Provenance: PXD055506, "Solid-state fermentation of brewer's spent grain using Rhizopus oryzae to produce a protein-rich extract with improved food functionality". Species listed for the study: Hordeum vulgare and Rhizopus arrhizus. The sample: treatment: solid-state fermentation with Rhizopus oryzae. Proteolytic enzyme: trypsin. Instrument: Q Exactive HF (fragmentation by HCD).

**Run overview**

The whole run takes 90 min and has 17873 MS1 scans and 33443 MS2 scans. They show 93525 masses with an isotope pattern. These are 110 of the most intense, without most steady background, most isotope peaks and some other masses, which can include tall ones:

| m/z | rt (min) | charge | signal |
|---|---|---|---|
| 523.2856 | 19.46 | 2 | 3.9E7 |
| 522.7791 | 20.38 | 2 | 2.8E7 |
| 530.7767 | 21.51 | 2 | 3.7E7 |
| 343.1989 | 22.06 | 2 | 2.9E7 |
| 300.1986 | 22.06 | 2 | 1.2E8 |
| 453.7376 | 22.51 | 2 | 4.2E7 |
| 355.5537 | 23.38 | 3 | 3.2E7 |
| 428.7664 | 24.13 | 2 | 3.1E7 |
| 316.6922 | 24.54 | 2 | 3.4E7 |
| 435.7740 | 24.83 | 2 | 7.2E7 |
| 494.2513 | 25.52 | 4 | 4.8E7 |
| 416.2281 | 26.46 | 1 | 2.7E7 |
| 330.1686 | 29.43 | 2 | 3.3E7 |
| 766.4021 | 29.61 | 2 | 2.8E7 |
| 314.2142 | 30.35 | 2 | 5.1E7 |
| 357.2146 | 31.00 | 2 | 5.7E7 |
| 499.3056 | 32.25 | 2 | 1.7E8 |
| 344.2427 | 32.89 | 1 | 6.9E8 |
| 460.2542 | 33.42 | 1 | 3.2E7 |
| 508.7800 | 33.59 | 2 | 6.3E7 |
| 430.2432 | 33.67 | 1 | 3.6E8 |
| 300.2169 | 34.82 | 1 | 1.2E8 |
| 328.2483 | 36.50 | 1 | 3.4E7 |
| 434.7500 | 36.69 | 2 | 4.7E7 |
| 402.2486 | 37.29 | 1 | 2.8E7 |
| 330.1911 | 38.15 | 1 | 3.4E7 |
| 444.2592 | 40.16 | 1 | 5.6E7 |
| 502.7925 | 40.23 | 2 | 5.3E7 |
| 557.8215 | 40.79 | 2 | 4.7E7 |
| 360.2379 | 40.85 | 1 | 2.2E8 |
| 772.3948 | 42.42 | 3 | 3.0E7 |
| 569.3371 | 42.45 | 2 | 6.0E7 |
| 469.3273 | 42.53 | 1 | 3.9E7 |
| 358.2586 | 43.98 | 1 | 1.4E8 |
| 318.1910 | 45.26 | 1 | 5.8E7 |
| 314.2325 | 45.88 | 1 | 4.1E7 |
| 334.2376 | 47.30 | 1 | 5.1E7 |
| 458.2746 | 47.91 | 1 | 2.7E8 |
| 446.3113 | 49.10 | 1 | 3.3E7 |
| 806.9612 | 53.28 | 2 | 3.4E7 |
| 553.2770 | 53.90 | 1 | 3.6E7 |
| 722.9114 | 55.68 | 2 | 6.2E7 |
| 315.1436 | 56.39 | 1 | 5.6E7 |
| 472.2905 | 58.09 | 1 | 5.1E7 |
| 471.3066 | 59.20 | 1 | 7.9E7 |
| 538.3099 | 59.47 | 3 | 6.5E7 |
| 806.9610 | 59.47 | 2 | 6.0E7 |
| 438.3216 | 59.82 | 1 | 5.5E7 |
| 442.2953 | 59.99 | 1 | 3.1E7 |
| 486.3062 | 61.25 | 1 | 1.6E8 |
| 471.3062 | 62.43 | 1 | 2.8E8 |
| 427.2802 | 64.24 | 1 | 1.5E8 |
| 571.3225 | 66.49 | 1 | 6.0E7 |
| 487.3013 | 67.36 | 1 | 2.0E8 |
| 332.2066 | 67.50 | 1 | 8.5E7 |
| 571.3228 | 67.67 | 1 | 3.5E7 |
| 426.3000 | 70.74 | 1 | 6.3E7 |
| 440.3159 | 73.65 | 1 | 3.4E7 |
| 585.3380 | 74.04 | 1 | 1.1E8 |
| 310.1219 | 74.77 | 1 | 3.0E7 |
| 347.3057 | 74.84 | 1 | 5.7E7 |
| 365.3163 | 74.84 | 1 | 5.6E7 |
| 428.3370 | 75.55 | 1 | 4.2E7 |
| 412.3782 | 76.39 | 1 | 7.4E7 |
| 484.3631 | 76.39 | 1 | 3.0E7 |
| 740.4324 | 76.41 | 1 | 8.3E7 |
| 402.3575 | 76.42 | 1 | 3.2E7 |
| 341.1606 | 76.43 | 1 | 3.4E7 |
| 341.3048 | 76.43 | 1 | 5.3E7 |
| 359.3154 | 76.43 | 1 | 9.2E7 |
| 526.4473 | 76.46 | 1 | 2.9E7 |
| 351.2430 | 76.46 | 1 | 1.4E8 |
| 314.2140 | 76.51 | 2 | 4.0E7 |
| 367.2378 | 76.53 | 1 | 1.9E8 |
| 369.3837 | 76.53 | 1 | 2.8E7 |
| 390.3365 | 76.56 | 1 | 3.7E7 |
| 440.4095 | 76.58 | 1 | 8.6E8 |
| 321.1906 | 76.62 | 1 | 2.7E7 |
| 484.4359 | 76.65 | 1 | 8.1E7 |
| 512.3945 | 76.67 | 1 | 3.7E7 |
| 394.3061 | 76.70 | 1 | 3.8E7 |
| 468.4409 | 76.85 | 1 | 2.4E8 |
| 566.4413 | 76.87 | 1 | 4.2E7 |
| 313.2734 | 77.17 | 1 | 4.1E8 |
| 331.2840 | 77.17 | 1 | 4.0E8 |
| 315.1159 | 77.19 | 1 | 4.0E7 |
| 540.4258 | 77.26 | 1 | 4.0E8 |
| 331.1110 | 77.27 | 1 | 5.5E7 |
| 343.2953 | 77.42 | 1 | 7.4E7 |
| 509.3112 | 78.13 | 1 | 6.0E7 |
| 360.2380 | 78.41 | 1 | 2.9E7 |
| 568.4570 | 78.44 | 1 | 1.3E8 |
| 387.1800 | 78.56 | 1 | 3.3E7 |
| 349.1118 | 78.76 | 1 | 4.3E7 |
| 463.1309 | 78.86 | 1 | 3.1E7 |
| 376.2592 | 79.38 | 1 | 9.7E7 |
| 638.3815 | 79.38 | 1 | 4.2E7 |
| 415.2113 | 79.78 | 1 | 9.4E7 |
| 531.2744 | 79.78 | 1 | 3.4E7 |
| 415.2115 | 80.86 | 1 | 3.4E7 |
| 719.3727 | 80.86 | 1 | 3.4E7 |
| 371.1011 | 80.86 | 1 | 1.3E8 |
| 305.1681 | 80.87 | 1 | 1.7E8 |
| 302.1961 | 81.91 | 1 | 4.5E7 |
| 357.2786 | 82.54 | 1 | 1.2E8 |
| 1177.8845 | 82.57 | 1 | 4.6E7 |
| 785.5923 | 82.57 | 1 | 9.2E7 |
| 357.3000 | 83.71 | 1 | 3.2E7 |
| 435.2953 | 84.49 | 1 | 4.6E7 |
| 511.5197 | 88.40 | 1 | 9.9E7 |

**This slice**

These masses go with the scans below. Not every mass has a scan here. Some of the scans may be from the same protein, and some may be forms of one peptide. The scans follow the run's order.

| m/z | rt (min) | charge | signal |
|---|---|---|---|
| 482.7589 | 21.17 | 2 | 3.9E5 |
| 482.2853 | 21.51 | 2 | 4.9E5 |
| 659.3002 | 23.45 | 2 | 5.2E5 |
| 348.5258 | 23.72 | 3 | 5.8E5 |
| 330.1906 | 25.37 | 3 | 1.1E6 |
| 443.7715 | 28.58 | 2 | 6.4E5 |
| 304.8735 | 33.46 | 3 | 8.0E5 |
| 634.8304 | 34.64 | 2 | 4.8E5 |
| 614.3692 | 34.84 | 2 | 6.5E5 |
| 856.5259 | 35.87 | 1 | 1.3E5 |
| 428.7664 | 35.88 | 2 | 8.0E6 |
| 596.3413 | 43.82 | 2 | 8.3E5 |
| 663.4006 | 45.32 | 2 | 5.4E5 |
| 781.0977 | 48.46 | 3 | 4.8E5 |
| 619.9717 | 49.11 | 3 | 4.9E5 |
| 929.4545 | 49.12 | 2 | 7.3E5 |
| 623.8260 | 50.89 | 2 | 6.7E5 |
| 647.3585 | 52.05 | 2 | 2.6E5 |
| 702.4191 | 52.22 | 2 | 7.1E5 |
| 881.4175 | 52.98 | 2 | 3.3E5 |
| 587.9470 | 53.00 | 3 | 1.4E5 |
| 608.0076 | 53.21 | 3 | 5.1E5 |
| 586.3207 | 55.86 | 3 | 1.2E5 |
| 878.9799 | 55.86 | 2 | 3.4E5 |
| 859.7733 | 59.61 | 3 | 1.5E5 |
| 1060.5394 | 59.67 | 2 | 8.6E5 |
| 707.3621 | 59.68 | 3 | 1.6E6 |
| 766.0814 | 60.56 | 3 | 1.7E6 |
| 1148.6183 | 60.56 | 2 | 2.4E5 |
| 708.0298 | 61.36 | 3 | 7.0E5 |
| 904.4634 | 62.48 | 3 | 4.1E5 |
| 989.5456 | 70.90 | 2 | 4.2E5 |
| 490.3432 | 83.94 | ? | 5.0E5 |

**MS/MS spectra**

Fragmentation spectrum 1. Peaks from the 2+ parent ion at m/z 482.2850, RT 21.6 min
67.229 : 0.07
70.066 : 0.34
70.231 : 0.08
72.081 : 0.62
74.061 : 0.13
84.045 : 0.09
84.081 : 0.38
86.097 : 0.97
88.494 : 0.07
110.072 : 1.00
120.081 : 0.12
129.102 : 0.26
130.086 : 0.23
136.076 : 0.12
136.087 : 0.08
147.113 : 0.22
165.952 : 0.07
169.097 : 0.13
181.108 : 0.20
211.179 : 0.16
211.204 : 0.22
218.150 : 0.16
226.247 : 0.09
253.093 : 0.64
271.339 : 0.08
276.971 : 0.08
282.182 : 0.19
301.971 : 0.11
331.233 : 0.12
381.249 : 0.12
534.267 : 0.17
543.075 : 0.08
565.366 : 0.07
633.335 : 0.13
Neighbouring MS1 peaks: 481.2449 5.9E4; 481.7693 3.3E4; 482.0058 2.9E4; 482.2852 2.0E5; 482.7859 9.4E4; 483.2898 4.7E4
Peaks accounted for:
imm(H) 110.072
imm(L/I) 86.097
b2+ 253.093
imm(V) 72.081
imm(K-NH3) 84.081
imm(P) 70.066
y1-H2O+ 129.102
y1-NH3+ 130.086
y1+ 147.113
int. PAI 282.182
b5+ 534.267
y2+ 218.150
b6+ 633.335
int. PA 169.097
y3+ 331.233
int. PAIV 381.249
int. PAIVLA 565.366
Top hit: HDPAIVLAK
Est. probability: 98%
From: Protein disulfide-isomerase (PDI, P80284, Hordeum vulgare)

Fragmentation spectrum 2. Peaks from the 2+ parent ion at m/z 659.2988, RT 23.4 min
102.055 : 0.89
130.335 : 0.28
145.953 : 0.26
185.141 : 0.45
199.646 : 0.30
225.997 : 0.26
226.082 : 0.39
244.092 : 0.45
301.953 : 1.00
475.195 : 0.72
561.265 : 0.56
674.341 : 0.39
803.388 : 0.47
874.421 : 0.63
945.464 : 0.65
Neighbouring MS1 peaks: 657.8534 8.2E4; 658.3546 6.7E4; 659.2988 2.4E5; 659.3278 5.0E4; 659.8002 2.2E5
Peaks accounted for:
a1+ 102.055
y9+ 945.464
y8+ 874.421
y5+ 561.265
y7+ 803.388
b2+ 244.092
y6+ 674.341
b2-H2O+ 226.082
Top hit: ENEAAELEEAGR
Est. probability: 99%
From: Small ribosomal subunit protein uS2 (RPS0, A0A9P6YHF5, Rhizopus oryzae)

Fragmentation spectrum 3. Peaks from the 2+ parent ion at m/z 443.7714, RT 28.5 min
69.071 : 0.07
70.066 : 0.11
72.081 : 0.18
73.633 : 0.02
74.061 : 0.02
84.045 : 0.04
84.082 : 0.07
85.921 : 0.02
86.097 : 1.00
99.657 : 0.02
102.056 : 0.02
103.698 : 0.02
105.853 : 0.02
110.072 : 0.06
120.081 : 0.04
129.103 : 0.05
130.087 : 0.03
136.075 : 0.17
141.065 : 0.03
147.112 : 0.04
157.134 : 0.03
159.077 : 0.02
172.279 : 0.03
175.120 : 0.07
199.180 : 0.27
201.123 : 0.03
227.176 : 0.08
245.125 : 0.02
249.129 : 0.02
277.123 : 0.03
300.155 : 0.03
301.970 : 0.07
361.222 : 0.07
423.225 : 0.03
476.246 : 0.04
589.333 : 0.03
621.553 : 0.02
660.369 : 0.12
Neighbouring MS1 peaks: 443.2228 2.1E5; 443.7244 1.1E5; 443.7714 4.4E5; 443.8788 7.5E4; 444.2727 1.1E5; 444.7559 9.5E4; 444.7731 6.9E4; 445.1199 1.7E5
Peaks accounted for:
imm(L/I) 86.097
a2+ 199.180
imm(V) 72.081
y6+ 660.369
b2+ 227.176
y3+ 361.222
y1+ 175.120
y4+ 476.246
y5+ 589.333
int. AID 300.155
y2-NH3+ 245.125
Top hit: IIAIDVSR
Est. probability: 95%
From: Predicted protein (LOC123411823, F2E2Z7, Hordeum vulgare)

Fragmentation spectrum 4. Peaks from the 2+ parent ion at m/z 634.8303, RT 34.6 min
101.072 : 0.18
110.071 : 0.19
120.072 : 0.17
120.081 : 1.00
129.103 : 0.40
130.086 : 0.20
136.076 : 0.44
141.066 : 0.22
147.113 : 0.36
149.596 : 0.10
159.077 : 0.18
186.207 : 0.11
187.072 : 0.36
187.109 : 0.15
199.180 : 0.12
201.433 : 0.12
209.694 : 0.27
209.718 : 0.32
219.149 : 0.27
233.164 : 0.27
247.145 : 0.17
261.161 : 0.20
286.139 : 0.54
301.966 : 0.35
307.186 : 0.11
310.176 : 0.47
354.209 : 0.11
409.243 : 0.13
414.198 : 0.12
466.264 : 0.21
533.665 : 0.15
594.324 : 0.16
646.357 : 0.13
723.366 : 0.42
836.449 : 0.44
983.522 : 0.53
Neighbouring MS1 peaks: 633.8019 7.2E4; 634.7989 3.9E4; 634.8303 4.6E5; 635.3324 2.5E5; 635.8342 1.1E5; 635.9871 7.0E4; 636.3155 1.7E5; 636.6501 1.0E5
Peaks accounted for:
imm(F) 120.081
b3+ 286.139
y8+ 983.522
y2+ 310.176
imm(Y) 136.076
y7+ 836.449
y6+ 723.366
y1-H2O+ 129.103
y1+ 147.113
b2+ 187.072
int. VF-CO 219.149
int. FL-CO 233.164
y4+ 466.264
y1-NH3+ 130.086
int. FL 261.161
a2+ 159.077
imm(Q) 101.072
int. VF 247.145
y5+ 594.324
y3+ 409.243
int. EQGV 414.198
Top hit: ADVFLEQGVYK
Est. probability: 99%
From: Swiss Army Knife 2H phosphoesterase domain-containing protein (G6F51_007403, A0A9P6Y9D1, Rhizopus oryzae)

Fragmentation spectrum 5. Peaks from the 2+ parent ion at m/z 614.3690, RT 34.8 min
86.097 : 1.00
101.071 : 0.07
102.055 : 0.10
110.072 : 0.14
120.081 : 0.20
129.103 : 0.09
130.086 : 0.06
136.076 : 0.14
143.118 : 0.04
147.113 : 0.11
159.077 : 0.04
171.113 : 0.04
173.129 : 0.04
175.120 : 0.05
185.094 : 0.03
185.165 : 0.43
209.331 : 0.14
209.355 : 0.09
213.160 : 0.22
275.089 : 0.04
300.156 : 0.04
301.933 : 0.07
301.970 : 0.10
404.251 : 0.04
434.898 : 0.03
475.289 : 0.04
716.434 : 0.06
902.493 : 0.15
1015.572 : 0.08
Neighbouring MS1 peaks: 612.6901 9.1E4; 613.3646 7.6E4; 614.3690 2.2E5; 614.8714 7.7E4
Peaks accounted for:
imm(L/I) 86.097
a2+ 185.165
b2+ 213.160
y9+ 902.493
y1+ 147.113
imm(E) 102.055
y1-H2O+ 129.103
y10+ 1015.572
imm(Q) 101.071
y7+ 716.434
y1-NH3+ 130.086
int. LG-CO 143.118
int. LG 171.113
int. LGE 300.156
y4+ 404.251
int. AS 159.077
y5+ 475.289
Top hit: LVLGELQASAVK
Est. probability: 99%
From: Coatomer subunit alpha (LOC123449996, Q6RYF4, Hordeum vulgare)

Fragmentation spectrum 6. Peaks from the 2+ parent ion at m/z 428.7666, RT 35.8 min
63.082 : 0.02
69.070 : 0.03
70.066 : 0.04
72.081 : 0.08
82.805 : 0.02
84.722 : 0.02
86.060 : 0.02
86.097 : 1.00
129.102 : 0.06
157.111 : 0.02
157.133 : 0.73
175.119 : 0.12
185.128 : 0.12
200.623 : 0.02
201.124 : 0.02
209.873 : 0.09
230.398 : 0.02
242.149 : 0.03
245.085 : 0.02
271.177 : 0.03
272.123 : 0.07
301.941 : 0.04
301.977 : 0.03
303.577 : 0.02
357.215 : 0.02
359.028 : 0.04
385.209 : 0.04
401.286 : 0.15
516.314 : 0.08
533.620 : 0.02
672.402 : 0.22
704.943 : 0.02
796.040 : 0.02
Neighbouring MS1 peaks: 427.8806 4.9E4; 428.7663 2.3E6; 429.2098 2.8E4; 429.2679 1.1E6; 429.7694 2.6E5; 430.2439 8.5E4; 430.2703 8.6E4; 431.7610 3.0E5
Peaks accounted for:
imm(L/I) 86.097
a2+ 157.133
y6+ 672.402
y3+ 401.286
y1+ 175.119
b2+ 185.128
y4+ 516.314
imm(V) 72.081
int. GVD 272.123
int. IGVD 385.209
y2-NH3+ 271.177
b3+ 242.149
Top hit: AIGVDLLR
Est. probability: 95%
From: 26 kDa endochitinase 1 (P11955, Hordeum vulgare)

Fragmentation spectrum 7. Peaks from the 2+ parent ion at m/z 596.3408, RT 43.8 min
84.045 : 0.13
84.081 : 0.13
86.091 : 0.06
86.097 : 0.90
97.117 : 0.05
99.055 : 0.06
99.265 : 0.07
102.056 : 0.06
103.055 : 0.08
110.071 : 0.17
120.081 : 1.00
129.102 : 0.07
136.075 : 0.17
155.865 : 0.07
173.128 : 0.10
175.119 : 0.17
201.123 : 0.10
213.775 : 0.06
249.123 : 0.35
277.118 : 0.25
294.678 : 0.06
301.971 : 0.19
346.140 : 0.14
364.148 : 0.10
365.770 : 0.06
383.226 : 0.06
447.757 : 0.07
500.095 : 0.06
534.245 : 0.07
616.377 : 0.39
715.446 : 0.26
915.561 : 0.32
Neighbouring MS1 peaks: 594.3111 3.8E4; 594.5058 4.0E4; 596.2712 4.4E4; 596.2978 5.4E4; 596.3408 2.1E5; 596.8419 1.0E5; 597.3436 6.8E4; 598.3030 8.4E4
Peaks accounted for:
imm(F) 120.081
imm(L/I) 86.097
y6+ 616.377
a2+ 249.123
y9+ 915.561
y7+ 715.446
b2+ 277.118
y1+ 175.119
b3-H2O+ 346.140
imm(E-H2O) 84.045
b3+ 364.148
int. SL 201.123
int. SL-CO 173.128
imm(E) 102.056
Top hit: FESLVSGLIAR
Est. probability: 99%
From: Heat shock 70 kDa protein, mitochondrial (LOC123444460, M0WFD2, Hordeum vulgare)

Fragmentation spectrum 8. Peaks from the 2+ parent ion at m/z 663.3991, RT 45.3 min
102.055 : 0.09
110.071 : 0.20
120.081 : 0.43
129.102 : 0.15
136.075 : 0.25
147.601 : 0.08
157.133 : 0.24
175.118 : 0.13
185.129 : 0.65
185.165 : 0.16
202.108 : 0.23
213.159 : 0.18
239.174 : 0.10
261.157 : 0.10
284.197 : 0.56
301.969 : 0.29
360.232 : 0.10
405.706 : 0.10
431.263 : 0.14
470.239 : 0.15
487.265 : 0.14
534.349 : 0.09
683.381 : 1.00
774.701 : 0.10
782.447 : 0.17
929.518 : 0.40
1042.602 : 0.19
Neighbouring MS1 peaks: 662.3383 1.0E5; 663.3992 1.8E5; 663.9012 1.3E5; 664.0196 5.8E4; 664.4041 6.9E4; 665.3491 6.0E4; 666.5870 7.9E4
Peaks accounted for:
y6+ 683.381
b2+ 185.129
b3+ 284.197
imm(F) 120.081
y8+ 929.518
a2+ 157.133
y9+ 1042.602
int. IV 213.159
y7+ 782.447
int. IV-CO 185.165
y4-NH3+ 470.239
y4+ 487.265
y1+ 175.118
int. IF 261.157
Top hit: AIVIFVPVPSQR
Est. probability: 99%
From: 40S ribosomal protein S7 (G6F51_007487, A0A9P7C9F8, Rhizopus oryzae)

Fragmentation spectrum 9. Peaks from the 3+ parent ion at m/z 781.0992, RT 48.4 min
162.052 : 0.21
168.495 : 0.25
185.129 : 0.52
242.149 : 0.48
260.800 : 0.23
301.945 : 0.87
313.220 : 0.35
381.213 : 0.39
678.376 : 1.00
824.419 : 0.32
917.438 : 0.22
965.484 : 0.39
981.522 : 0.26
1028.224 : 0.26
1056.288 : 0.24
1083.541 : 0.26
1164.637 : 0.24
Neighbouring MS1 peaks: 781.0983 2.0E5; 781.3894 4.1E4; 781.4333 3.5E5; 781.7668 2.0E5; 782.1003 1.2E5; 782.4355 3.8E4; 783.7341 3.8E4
Peaks accounted for:
y6+ 678.376
b2+ 185.129
b3+ 242.149
y9+ 965.484
y3+ 381.213
b11+ 1164.637
Top hit: AIGVDLLRNPDLVATDPTVSFK
Est. probability: 90%
From: 26 kDa endochitinase 1 (P11955, Hordeum vulgare)

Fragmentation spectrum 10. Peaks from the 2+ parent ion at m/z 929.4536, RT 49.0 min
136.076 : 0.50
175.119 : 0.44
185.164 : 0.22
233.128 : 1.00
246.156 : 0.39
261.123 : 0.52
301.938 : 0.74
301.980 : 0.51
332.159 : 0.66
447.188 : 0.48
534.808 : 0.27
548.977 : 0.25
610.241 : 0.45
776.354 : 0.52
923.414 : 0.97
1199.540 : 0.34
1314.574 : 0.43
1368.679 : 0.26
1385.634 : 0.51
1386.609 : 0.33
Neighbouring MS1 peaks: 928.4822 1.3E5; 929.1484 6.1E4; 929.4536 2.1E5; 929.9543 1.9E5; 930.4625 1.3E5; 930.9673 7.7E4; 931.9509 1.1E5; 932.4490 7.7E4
Peaks accounted for:
int. PY-CO 233.128
y8+ 923.414
int. PYA 332.159
int. PY 261.123
y7+ 776.354
y12+ 1385.634
imm(Y) 136.076
int. PYAD 447.188
y1+ 175.119
y2+ 246.156
a2+ 185.164
Top hit: VLPYADYIFGNETEAR
Est. probability: 90%
From: Adenosine kinase (LOC123406230, A0A8I6Y2R6, Hordeum vulgare)

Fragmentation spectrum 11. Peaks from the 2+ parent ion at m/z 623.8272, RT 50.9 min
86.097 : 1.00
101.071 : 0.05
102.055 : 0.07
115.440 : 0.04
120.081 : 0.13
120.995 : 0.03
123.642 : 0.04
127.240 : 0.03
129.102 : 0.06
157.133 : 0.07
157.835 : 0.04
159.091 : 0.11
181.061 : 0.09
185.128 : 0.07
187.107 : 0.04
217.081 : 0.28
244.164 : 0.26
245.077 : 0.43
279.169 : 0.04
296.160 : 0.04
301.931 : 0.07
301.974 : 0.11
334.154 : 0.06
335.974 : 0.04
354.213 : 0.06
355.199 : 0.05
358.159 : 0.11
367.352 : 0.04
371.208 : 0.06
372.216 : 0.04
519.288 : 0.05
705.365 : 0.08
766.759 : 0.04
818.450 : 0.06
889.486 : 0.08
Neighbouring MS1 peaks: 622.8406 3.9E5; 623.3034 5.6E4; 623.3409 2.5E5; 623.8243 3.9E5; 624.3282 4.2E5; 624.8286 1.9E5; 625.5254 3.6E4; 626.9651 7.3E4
Peaks accounted for:
imm(L/I) 86.097
b2+ 245.077
a2+ 217.081
y2+ 244.164
imm(F) 120.081
imm(W) 159.091
b3+ 358.159
y5+ 705.365
y7+ 889.486
imm(E) 102.055
int. IA-CO 157.133
int. IA 185.128
int. ALW 371.208
y3-H2O+ 354.213
int. WF 334.154
y6+ 818.450
y1-H2O+ 129.102
y4+ 519.288
y3-NH3+ 355.199
imm(Q) 101.071
y3+ 372.216
Top hit: DEIALWFQPK
Est. probability: 99%
From: Nucleoside diphosphate kinase (A0A8I6WJL7, Hordeum vulgare)

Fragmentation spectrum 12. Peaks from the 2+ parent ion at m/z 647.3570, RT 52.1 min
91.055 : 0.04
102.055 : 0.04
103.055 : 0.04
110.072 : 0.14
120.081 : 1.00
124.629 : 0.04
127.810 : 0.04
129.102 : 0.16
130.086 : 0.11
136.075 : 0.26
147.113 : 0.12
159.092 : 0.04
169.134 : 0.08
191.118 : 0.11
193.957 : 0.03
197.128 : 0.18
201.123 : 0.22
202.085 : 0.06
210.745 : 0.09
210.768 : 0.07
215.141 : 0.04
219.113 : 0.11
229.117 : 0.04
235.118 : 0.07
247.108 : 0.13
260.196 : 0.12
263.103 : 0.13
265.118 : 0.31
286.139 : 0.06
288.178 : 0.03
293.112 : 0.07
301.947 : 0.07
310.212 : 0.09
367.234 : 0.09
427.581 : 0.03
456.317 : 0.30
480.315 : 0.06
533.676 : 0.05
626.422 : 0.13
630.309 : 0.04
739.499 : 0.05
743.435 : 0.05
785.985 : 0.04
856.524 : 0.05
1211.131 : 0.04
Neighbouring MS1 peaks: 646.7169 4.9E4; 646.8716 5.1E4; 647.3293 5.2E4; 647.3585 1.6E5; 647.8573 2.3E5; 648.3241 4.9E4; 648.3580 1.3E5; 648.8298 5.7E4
Peaks accounted for:
imm(F) 120.081
a2+ 265.118
y4+ 456.317
imm(Y) 136.075
int. DL-CO 201.123
int. PV 197.128
y1-H2O+ 129.102
y6+ 626.422
int. FD 263.103
y2+ 260.196
y1+ 147.113
y1-NH3+ 130.086
int. GLPV 367.234
int. LPV 310.212
int. PV-CO 169.134
b2+ 293.112
int. DLG 286.139
y7+ 739.499
int. DL 229.117
a1+ 102.055
Top hit: EYFDLGLPVIK
Est. probability: 99%
From: Predicted protein (LOC123411823, F2E2Z7, Hordeum vulgare)

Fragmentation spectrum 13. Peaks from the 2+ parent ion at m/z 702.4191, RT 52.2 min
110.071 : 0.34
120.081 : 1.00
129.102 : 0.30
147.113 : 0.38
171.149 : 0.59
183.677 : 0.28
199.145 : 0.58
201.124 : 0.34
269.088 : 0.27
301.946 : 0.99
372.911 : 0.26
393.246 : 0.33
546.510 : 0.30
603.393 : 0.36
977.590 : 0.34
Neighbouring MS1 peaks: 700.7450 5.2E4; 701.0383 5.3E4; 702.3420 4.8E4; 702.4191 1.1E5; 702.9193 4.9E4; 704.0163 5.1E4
Peaks accounted for:
imm(F) 120.081
a2+ 171.149
b2+ 199.145
y1+ 147.113
y5+ 603.393
y9+ 977.590
y3+ 393.246
y1-H2O+ 129.102
Top hit: VVVEFGAVPIFVK
Est. probability: 90%
From: Importin subunit alpha (LOC123426006, A0A8I6WHT4, Hordeum vulgare)

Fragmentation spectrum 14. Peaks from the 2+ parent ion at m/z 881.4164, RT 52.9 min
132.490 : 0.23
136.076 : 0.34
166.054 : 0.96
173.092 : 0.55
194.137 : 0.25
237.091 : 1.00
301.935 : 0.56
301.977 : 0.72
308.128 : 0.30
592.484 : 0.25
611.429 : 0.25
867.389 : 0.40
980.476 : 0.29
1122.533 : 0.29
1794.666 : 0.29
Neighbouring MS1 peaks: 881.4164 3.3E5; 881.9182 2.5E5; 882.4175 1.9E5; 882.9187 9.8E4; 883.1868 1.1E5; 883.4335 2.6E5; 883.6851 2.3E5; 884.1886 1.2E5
Peaks accounted for:
y2+ 237.091
y1+ 166.054
a2+ 173.092
y3+ 308.128
b8+ 980.476
Top hit: AEWTHELLAAAGGFAAM[Oxidation]
Est. probability: 90%
From: CipC protein (G6F51_004274, A0A9P7CDF4, Rhizopus oryzae)

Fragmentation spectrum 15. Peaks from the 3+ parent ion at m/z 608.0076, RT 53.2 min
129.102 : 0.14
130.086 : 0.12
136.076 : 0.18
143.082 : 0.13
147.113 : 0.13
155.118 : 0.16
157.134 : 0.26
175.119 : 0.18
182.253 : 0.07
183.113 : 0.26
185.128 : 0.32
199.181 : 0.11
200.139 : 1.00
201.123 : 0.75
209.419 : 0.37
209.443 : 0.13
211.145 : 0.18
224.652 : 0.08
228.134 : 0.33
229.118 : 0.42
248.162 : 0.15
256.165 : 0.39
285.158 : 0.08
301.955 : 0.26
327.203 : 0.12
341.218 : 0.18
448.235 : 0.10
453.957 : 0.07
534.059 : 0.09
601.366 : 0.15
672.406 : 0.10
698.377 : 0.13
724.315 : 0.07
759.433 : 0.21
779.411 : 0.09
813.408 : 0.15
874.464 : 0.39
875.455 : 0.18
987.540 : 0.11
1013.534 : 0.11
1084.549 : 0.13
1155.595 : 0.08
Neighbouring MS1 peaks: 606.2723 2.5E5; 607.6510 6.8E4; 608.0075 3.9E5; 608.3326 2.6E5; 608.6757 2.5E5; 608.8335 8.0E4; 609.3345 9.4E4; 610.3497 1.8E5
Peaks accounted for:
a2+ 200.139
int. LAA 256.165
b2+ 228.134
b3+ 341.218
y2+ 248.162
y7+ 813.408
y1-H2O+ 129.102
y1+ 147.113
y10+ 1084.549
y6+ 698.377
y1-NH3+ 130.086
int. AALA 327.203
y9+ 1013.534
y4+ 448.235
b16-NH3++ 779.411
y11+ 1155.595
Top hit: NLLAALAAASIDHLAETK
Est. probability: 99%
From: CipC protein (G6F51_004274, A0A9P7CDF4, Rhizopus oryzae)

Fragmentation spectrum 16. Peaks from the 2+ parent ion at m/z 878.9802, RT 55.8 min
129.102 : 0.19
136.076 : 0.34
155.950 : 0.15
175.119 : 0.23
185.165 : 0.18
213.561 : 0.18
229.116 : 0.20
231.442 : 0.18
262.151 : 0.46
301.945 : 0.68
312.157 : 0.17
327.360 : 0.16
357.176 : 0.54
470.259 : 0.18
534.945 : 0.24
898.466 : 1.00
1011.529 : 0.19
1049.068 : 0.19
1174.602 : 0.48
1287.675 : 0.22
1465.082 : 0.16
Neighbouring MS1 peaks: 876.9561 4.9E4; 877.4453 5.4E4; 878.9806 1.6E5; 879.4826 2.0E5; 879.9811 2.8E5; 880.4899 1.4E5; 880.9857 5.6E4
Peaks accounted for:
y8+ 898.466
b3+ 357.176
y10+ 1174.602
y2+ 262.151
imm(Y) 136.076
y1+ 175.119
y11+ 1287.675
b2+ 229.116
y9+ 1011.529
b4+ 470.259
int. PDV 312.157
Top hit: LDQLIYIPLPDVDSR
Est. probability: 99%
From: Cell division cycle protein 48 homolog (LOC123449462, A0A8I6Y1N3, Hordeum vulgare)

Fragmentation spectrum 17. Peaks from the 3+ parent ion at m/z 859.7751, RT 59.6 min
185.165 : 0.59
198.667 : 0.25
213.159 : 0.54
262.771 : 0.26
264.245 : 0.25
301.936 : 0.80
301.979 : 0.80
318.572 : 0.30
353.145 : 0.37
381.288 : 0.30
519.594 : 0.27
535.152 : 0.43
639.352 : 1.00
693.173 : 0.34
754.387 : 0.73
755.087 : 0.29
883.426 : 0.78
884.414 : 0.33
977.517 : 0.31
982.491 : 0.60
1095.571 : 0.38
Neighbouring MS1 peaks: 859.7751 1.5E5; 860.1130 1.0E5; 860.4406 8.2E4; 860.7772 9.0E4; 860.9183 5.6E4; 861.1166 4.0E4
Peaks accounted for:
y5+ 639.352
y7+ 883.426
y6+ 754.387
y8+ 982.491
a2+ 185.165
b2+ 213.159
y9+ 1095.571
Top hit: VLVDEENVTLPDGTLVEN[Deamidated]GLFFR
Est. probability: 90%
From: NAD-specific glutamate dehydrogenase (G6F51_009878, A0A9P6Y3G0, Rhizopus oryzae)

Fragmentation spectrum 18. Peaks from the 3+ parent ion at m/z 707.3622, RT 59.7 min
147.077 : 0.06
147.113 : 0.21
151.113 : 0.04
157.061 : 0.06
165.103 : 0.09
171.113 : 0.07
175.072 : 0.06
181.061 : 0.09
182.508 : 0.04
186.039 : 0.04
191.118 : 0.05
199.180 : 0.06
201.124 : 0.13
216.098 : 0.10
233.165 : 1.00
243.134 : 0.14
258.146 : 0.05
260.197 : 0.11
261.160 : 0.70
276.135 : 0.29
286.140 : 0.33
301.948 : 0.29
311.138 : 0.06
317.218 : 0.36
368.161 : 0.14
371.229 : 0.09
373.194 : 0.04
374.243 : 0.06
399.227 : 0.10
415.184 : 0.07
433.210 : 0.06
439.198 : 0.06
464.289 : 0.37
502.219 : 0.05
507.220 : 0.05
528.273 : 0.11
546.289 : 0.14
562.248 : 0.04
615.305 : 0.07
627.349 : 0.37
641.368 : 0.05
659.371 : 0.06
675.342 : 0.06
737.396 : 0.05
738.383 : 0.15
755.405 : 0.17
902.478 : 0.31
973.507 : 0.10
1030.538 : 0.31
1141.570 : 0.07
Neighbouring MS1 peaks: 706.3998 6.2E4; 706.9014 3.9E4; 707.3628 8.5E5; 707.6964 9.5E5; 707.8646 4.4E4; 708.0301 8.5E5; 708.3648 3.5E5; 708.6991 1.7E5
Peaks accounted for:
a2+ 233.165
b2+ 261.160
y5+ 627.349
y4+ 464.289
y3+ 317.218
int. IGD 286.140
y9+ 1030.538
y7+ 902.478
int. FQ 276.135
y1+ 147.113
y6+ 755.405
y6-NH3+ 738.383
int. IE 243.134
int. YFG 368.161
b5+ 546.289
y2+ 260.197
b5-H2O+ 528.273
y8+ 973.507
int. SQ 216.098
int. IG 171.113
y10-NH3+ 1141.570
int. GDIE 415.184
b3+ 374.243
int. YF 311.138
int. SS 175.072
b6+ 659.371
int. SS-H2O 157.061
int. SS-CO 147.077
int. FQY 439.198
b6-H2O+ 641.368
Top hit: FLIGDIESSQGAFQYFGLK
Est. probability: 99%
From: Protein disulfide-isomerase (PDI, P80284, Hordeum vulgare)

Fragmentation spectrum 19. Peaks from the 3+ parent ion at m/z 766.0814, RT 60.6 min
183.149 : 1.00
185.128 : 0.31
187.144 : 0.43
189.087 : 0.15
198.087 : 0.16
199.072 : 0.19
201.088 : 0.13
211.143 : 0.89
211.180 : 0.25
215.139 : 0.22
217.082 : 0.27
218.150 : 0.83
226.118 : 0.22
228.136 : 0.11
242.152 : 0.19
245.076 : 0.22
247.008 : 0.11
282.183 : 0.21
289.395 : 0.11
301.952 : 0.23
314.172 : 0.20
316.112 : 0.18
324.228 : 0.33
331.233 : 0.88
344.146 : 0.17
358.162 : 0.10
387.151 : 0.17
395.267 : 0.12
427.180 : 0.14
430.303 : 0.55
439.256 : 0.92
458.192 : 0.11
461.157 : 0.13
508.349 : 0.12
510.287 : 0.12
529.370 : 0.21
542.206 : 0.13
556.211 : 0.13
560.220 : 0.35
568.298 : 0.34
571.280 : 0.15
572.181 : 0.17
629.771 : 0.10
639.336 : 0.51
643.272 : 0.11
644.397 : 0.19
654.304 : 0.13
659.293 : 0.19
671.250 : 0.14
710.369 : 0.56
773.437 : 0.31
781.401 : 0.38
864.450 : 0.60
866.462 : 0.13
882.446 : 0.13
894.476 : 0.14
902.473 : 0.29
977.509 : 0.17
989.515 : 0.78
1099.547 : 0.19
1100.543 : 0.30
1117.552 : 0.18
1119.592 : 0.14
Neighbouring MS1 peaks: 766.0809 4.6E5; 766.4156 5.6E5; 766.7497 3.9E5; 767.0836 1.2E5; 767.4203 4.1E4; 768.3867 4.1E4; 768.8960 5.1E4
Peaks accounted for:
int. PILD 439.256
y3+ 331.233
y2+ 218.150
y9+ 989.515
y4+ 430.303
int. PILDEA 639.336
int. PILDE 568.298
int. PIL 324.228
b2+ 185.128
y7+ 773.437
y10-NH3+ 1100.543
y8+ 902.473
b3+ 282.183
y5+ 529.370
int. DVV 314.172
y10-H2O+ 1099.547
y6+ 644.397
int. DEA 316.112
int. DEAA 387.151
int. EDV 344.146
b4+ 395.267
b5+ 508.349
int. LDE 358.162
Top hit: LAPILDEAAATLQSEEDVVIAK
Est. probability: 99%
From: Protein disulfide-isomerase (PDI, P80284, Hordeum vulgare)

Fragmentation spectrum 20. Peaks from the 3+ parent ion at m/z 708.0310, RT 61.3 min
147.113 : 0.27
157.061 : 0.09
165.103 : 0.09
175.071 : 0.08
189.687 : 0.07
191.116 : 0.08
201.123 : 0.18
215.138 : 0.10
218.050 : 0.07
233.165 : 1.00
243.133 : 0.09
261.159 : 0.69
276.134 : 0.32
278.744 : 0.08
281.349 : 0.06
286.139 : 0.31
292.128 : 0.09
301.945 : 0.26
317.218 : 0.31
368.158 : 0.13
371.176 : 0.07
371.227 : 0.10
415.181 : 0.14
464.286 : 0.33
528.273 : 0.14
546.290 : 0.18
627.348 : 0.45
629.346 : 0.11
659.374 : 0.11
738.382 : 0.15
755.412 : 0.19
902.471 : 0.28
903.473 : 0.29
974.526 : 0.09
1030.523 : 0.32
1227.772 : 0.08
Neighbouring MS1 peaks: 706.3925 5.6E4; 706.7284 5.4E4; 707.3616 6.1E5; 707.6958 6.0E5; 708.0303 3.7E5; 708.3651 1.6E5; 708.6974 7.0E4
Peaks accounted for:
a2+ 233.165
b2+ 261.159
y5+ 627.348
y4+ 464.286
y9+ 1030.523
int. FQ 276.134
y3+ 317.218
int. IGD 286.139
y7+ isotope 903.473
y7+ 902.471
y1+ 147.113
y6+ 755.412
b5+ 546.290
y6-NH3+ 738.382
b5-H2O+ 528.273
int. GDIE 415.181
int. YFG 368.158
b6+ 659.374
int. IE-CO 215.138
int. IE 243.133
int. SS-H2O 157.061
int. QY 292.128
int. SS 175.071
Top hit: FLIGDIESSQGAFQYFGLK at M+2
Est. probability: 99%
From: Protein disulfide-isomerase (PDI, P80284, Hordeum vulgare)

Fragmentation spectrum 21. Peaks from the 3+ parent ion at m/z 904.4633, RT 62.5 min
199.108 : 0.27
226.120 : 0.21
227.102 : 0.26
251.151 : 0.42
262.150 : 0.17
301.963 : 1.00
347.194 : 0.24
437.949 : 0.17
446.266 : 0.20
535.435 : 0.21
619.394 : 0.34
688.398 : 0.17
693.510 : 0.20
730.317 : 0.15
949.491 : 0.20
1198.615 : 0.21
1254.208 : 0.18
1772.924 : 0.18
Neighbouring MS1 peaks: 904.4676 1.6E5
Peaks accounted for:
b2+ 251.151
b6+ 619.394
y3+ 347.194
y8+ 949.491
y4+ 446.266
y6+ 688.398
Top hit: IHIVGVFTEFSGPEFTNFLEVAEK at M+1
Est. probability: 85%
From: Protein disulfide-isomerase (PDI, P80284, Hordeum vulgare)

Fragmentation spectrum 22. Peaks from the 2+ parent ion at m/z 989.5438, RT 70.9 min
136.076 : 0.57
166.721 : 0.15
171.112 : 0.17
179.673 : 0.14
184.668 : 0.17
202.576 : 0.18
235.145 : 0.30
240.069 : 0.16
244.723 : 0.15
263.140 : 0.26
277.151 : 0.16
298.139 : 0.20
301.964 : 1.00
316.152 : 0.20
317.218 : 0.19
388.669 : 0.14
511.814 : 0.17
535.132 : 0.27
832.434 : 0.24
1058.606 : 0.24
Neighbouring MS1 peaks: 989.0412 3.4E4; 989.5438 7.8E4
Peaks accounted for:
imm(Y) 136.076
a2+ 235.145
b2+ 263.140
y8+ 832.434
y10+ 1058.606
int. DSI 316.152
int. DSI-H2O 298.139
y3+ 317.218
Top hit: YVDSILDLLIDGETIGIK at M+1
Est. probability: 60%
From: NAD-specific glutamate dehydrogenase (G6F51_009878, A0A9P6Y3G0, Rhizopus oryzae), if the peptide is right

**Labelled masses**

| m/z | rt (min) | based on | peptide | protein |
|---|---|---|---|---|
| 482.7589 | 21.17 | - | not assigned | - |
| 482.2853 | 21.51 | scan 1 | HDPAIVLAK | PDI |
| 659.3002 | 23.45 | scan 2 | ENEAAELEEAGR | RPS0 |
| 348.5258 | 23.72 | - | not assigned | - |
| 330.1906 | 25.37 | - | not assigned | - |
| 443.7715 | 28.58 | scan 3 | IIAIDVSR | Predicted protein (F2E2Z7) |
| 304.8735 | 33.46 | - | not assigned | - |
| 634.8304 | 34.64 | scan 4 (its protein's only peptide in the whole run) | ADVFLEQGVYK | Swiss Army Knife 2H phosphoesterase domain-containing protein (A0A9P6Y9D1) (rests on one peptide) |
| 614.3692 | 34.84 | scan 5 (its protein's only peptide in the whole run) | LVLGELQASAVK | Coatomer subunit alpha (Q6RYF4) (rests on one peptide) |
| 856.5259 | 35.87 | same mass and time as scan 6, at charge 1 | AIGVDLLR | 26 kDa endochitinase 1 (P11955) |
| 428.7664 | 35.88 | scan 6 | AIGVDLLR | 26 kDa endochitinase 1 (P11955) |
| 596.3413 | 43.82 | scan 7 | FESLVSGLIAR | Heat shock 70 kDa protein, mitochondrial (M0WFD2) |
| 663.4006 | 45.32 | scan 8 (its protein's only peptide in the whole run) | AIVIFVPVPSQR | 40S ribosomal protein S7 (A0A9P7C9F8) (rests on one peptide) |
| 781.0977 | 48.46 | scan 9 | AIGVDLLRNPDLVATDPTVSFK | 26 kDa endochitinase 1 (P11955) |
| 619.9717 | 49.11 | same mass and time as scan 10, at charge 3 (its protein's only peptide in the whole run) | VLPYADYIFGNETEAR | Adenosine kinase (A0A8I6Y2R6) (rests on one peptide) |
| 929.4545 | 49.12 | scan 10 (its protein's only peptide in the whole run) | VLPYADYIFGNETEAR | Adenosine kinase (A0A8I6Y2R6) (rests on one peptide) |
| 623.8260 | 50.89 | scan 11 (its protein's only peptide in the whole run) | DEIALWFQPK | Nucleoside diphosphate kinase (A0A8I6WJL7) (rests on one peptide) |
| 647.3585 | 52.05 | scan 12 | EYFDLGLPVIK | Predicted protein (F2E2Z7) |
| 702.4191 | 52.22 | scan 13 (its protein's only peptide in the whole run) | VVVEFGAVPIFVK | Importin subunit alpha (A0A8I6WHT4) (rests on one peptide) |
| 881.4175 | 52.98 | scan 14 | AEWTHELLAAAGGFAAM[Oxidation] | CipC protein (A0A9P7CDF4) |
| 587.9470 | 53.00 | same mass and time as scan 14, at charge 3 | AEWTHELLAAAGGFAAM[Oxidation] | CipC protein (A0A9P7CDF4) |
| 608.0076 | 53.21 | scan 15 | NLLAALAAASIDHLAETK | CipC protein (A0A9P7CDF4) |
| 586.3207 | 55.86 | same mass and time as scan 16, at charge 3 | LDQLIYIPLPDVDSR | Cell division cycle protein 48 homolog (A0A8I6Y1N3) |
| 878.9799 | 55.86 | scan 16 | LDQLIYIPLPDVDSR | Cell division cycle protein 48 homolog (A0A8I6Y1N3) |
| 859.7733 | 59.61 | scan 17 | VLVDEENVTLPDGTLVEN[Deamidated]GLFFR | NAD-specific glutamate dehydrogenase (A0A9P6Y3G0) |
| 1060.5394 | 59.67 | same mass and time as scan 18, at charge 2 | FLIGDIESSQGAFQYFGLK | PDI |
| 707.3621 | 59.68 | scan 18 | FLIGDIESSQGAFQYFGLK | PDI |
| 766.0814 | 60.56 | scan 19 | LAPILDEAAATLQSEEDVVIAK | PDI |
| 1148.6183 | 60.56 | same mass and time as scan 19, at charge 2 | LAPILDEAAATLQSEEDVVIAK | PDI |
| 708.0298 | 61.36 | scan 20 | FLIGDIESSQGAFQYFGLK at M+2 | PDI |
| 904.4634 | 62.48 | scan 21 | IHIVGVFTEFSGPEFTNFLEVAEK at M+1 | PDI |
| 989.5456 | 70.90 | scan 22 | YVDSILDLLIDGETIGIK at M+1 (uncertain) | NAD-specific glutamate dehydrogenase (A0A9P6Y3G0), if the peptide is right |
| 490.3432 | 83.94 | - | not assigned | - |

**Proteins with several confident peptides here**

- Scans 1, 18, 19, 20 and 21: 4 peptides of Protein disulfide-isomerase (PDI, P80284, Hordeum vulgare). These scans cover residues 87-95, 169-192, 309-327 and 417-438 of its 513 residues.
- Scans 3 and 12: 2 peptides of Predicted protein (LOC123411823, F2E2Z7, Hordeum vulgare). These scans cover residues 108-126 of its 247 residues.
- Scans 6 and 9: 2 peptides of 26 kDa endochitinase 1 (P11955, Hordeum vulgare). These scans cover residues 206-227 of its 318 residues.
- Scans 14 and 15: 2 peptides of CipC protein (G6F51_004274, A0A9P7CDF4, Rhizopus oryzae). These scans cover residues 18-34 and 57-74 of its 104 residues.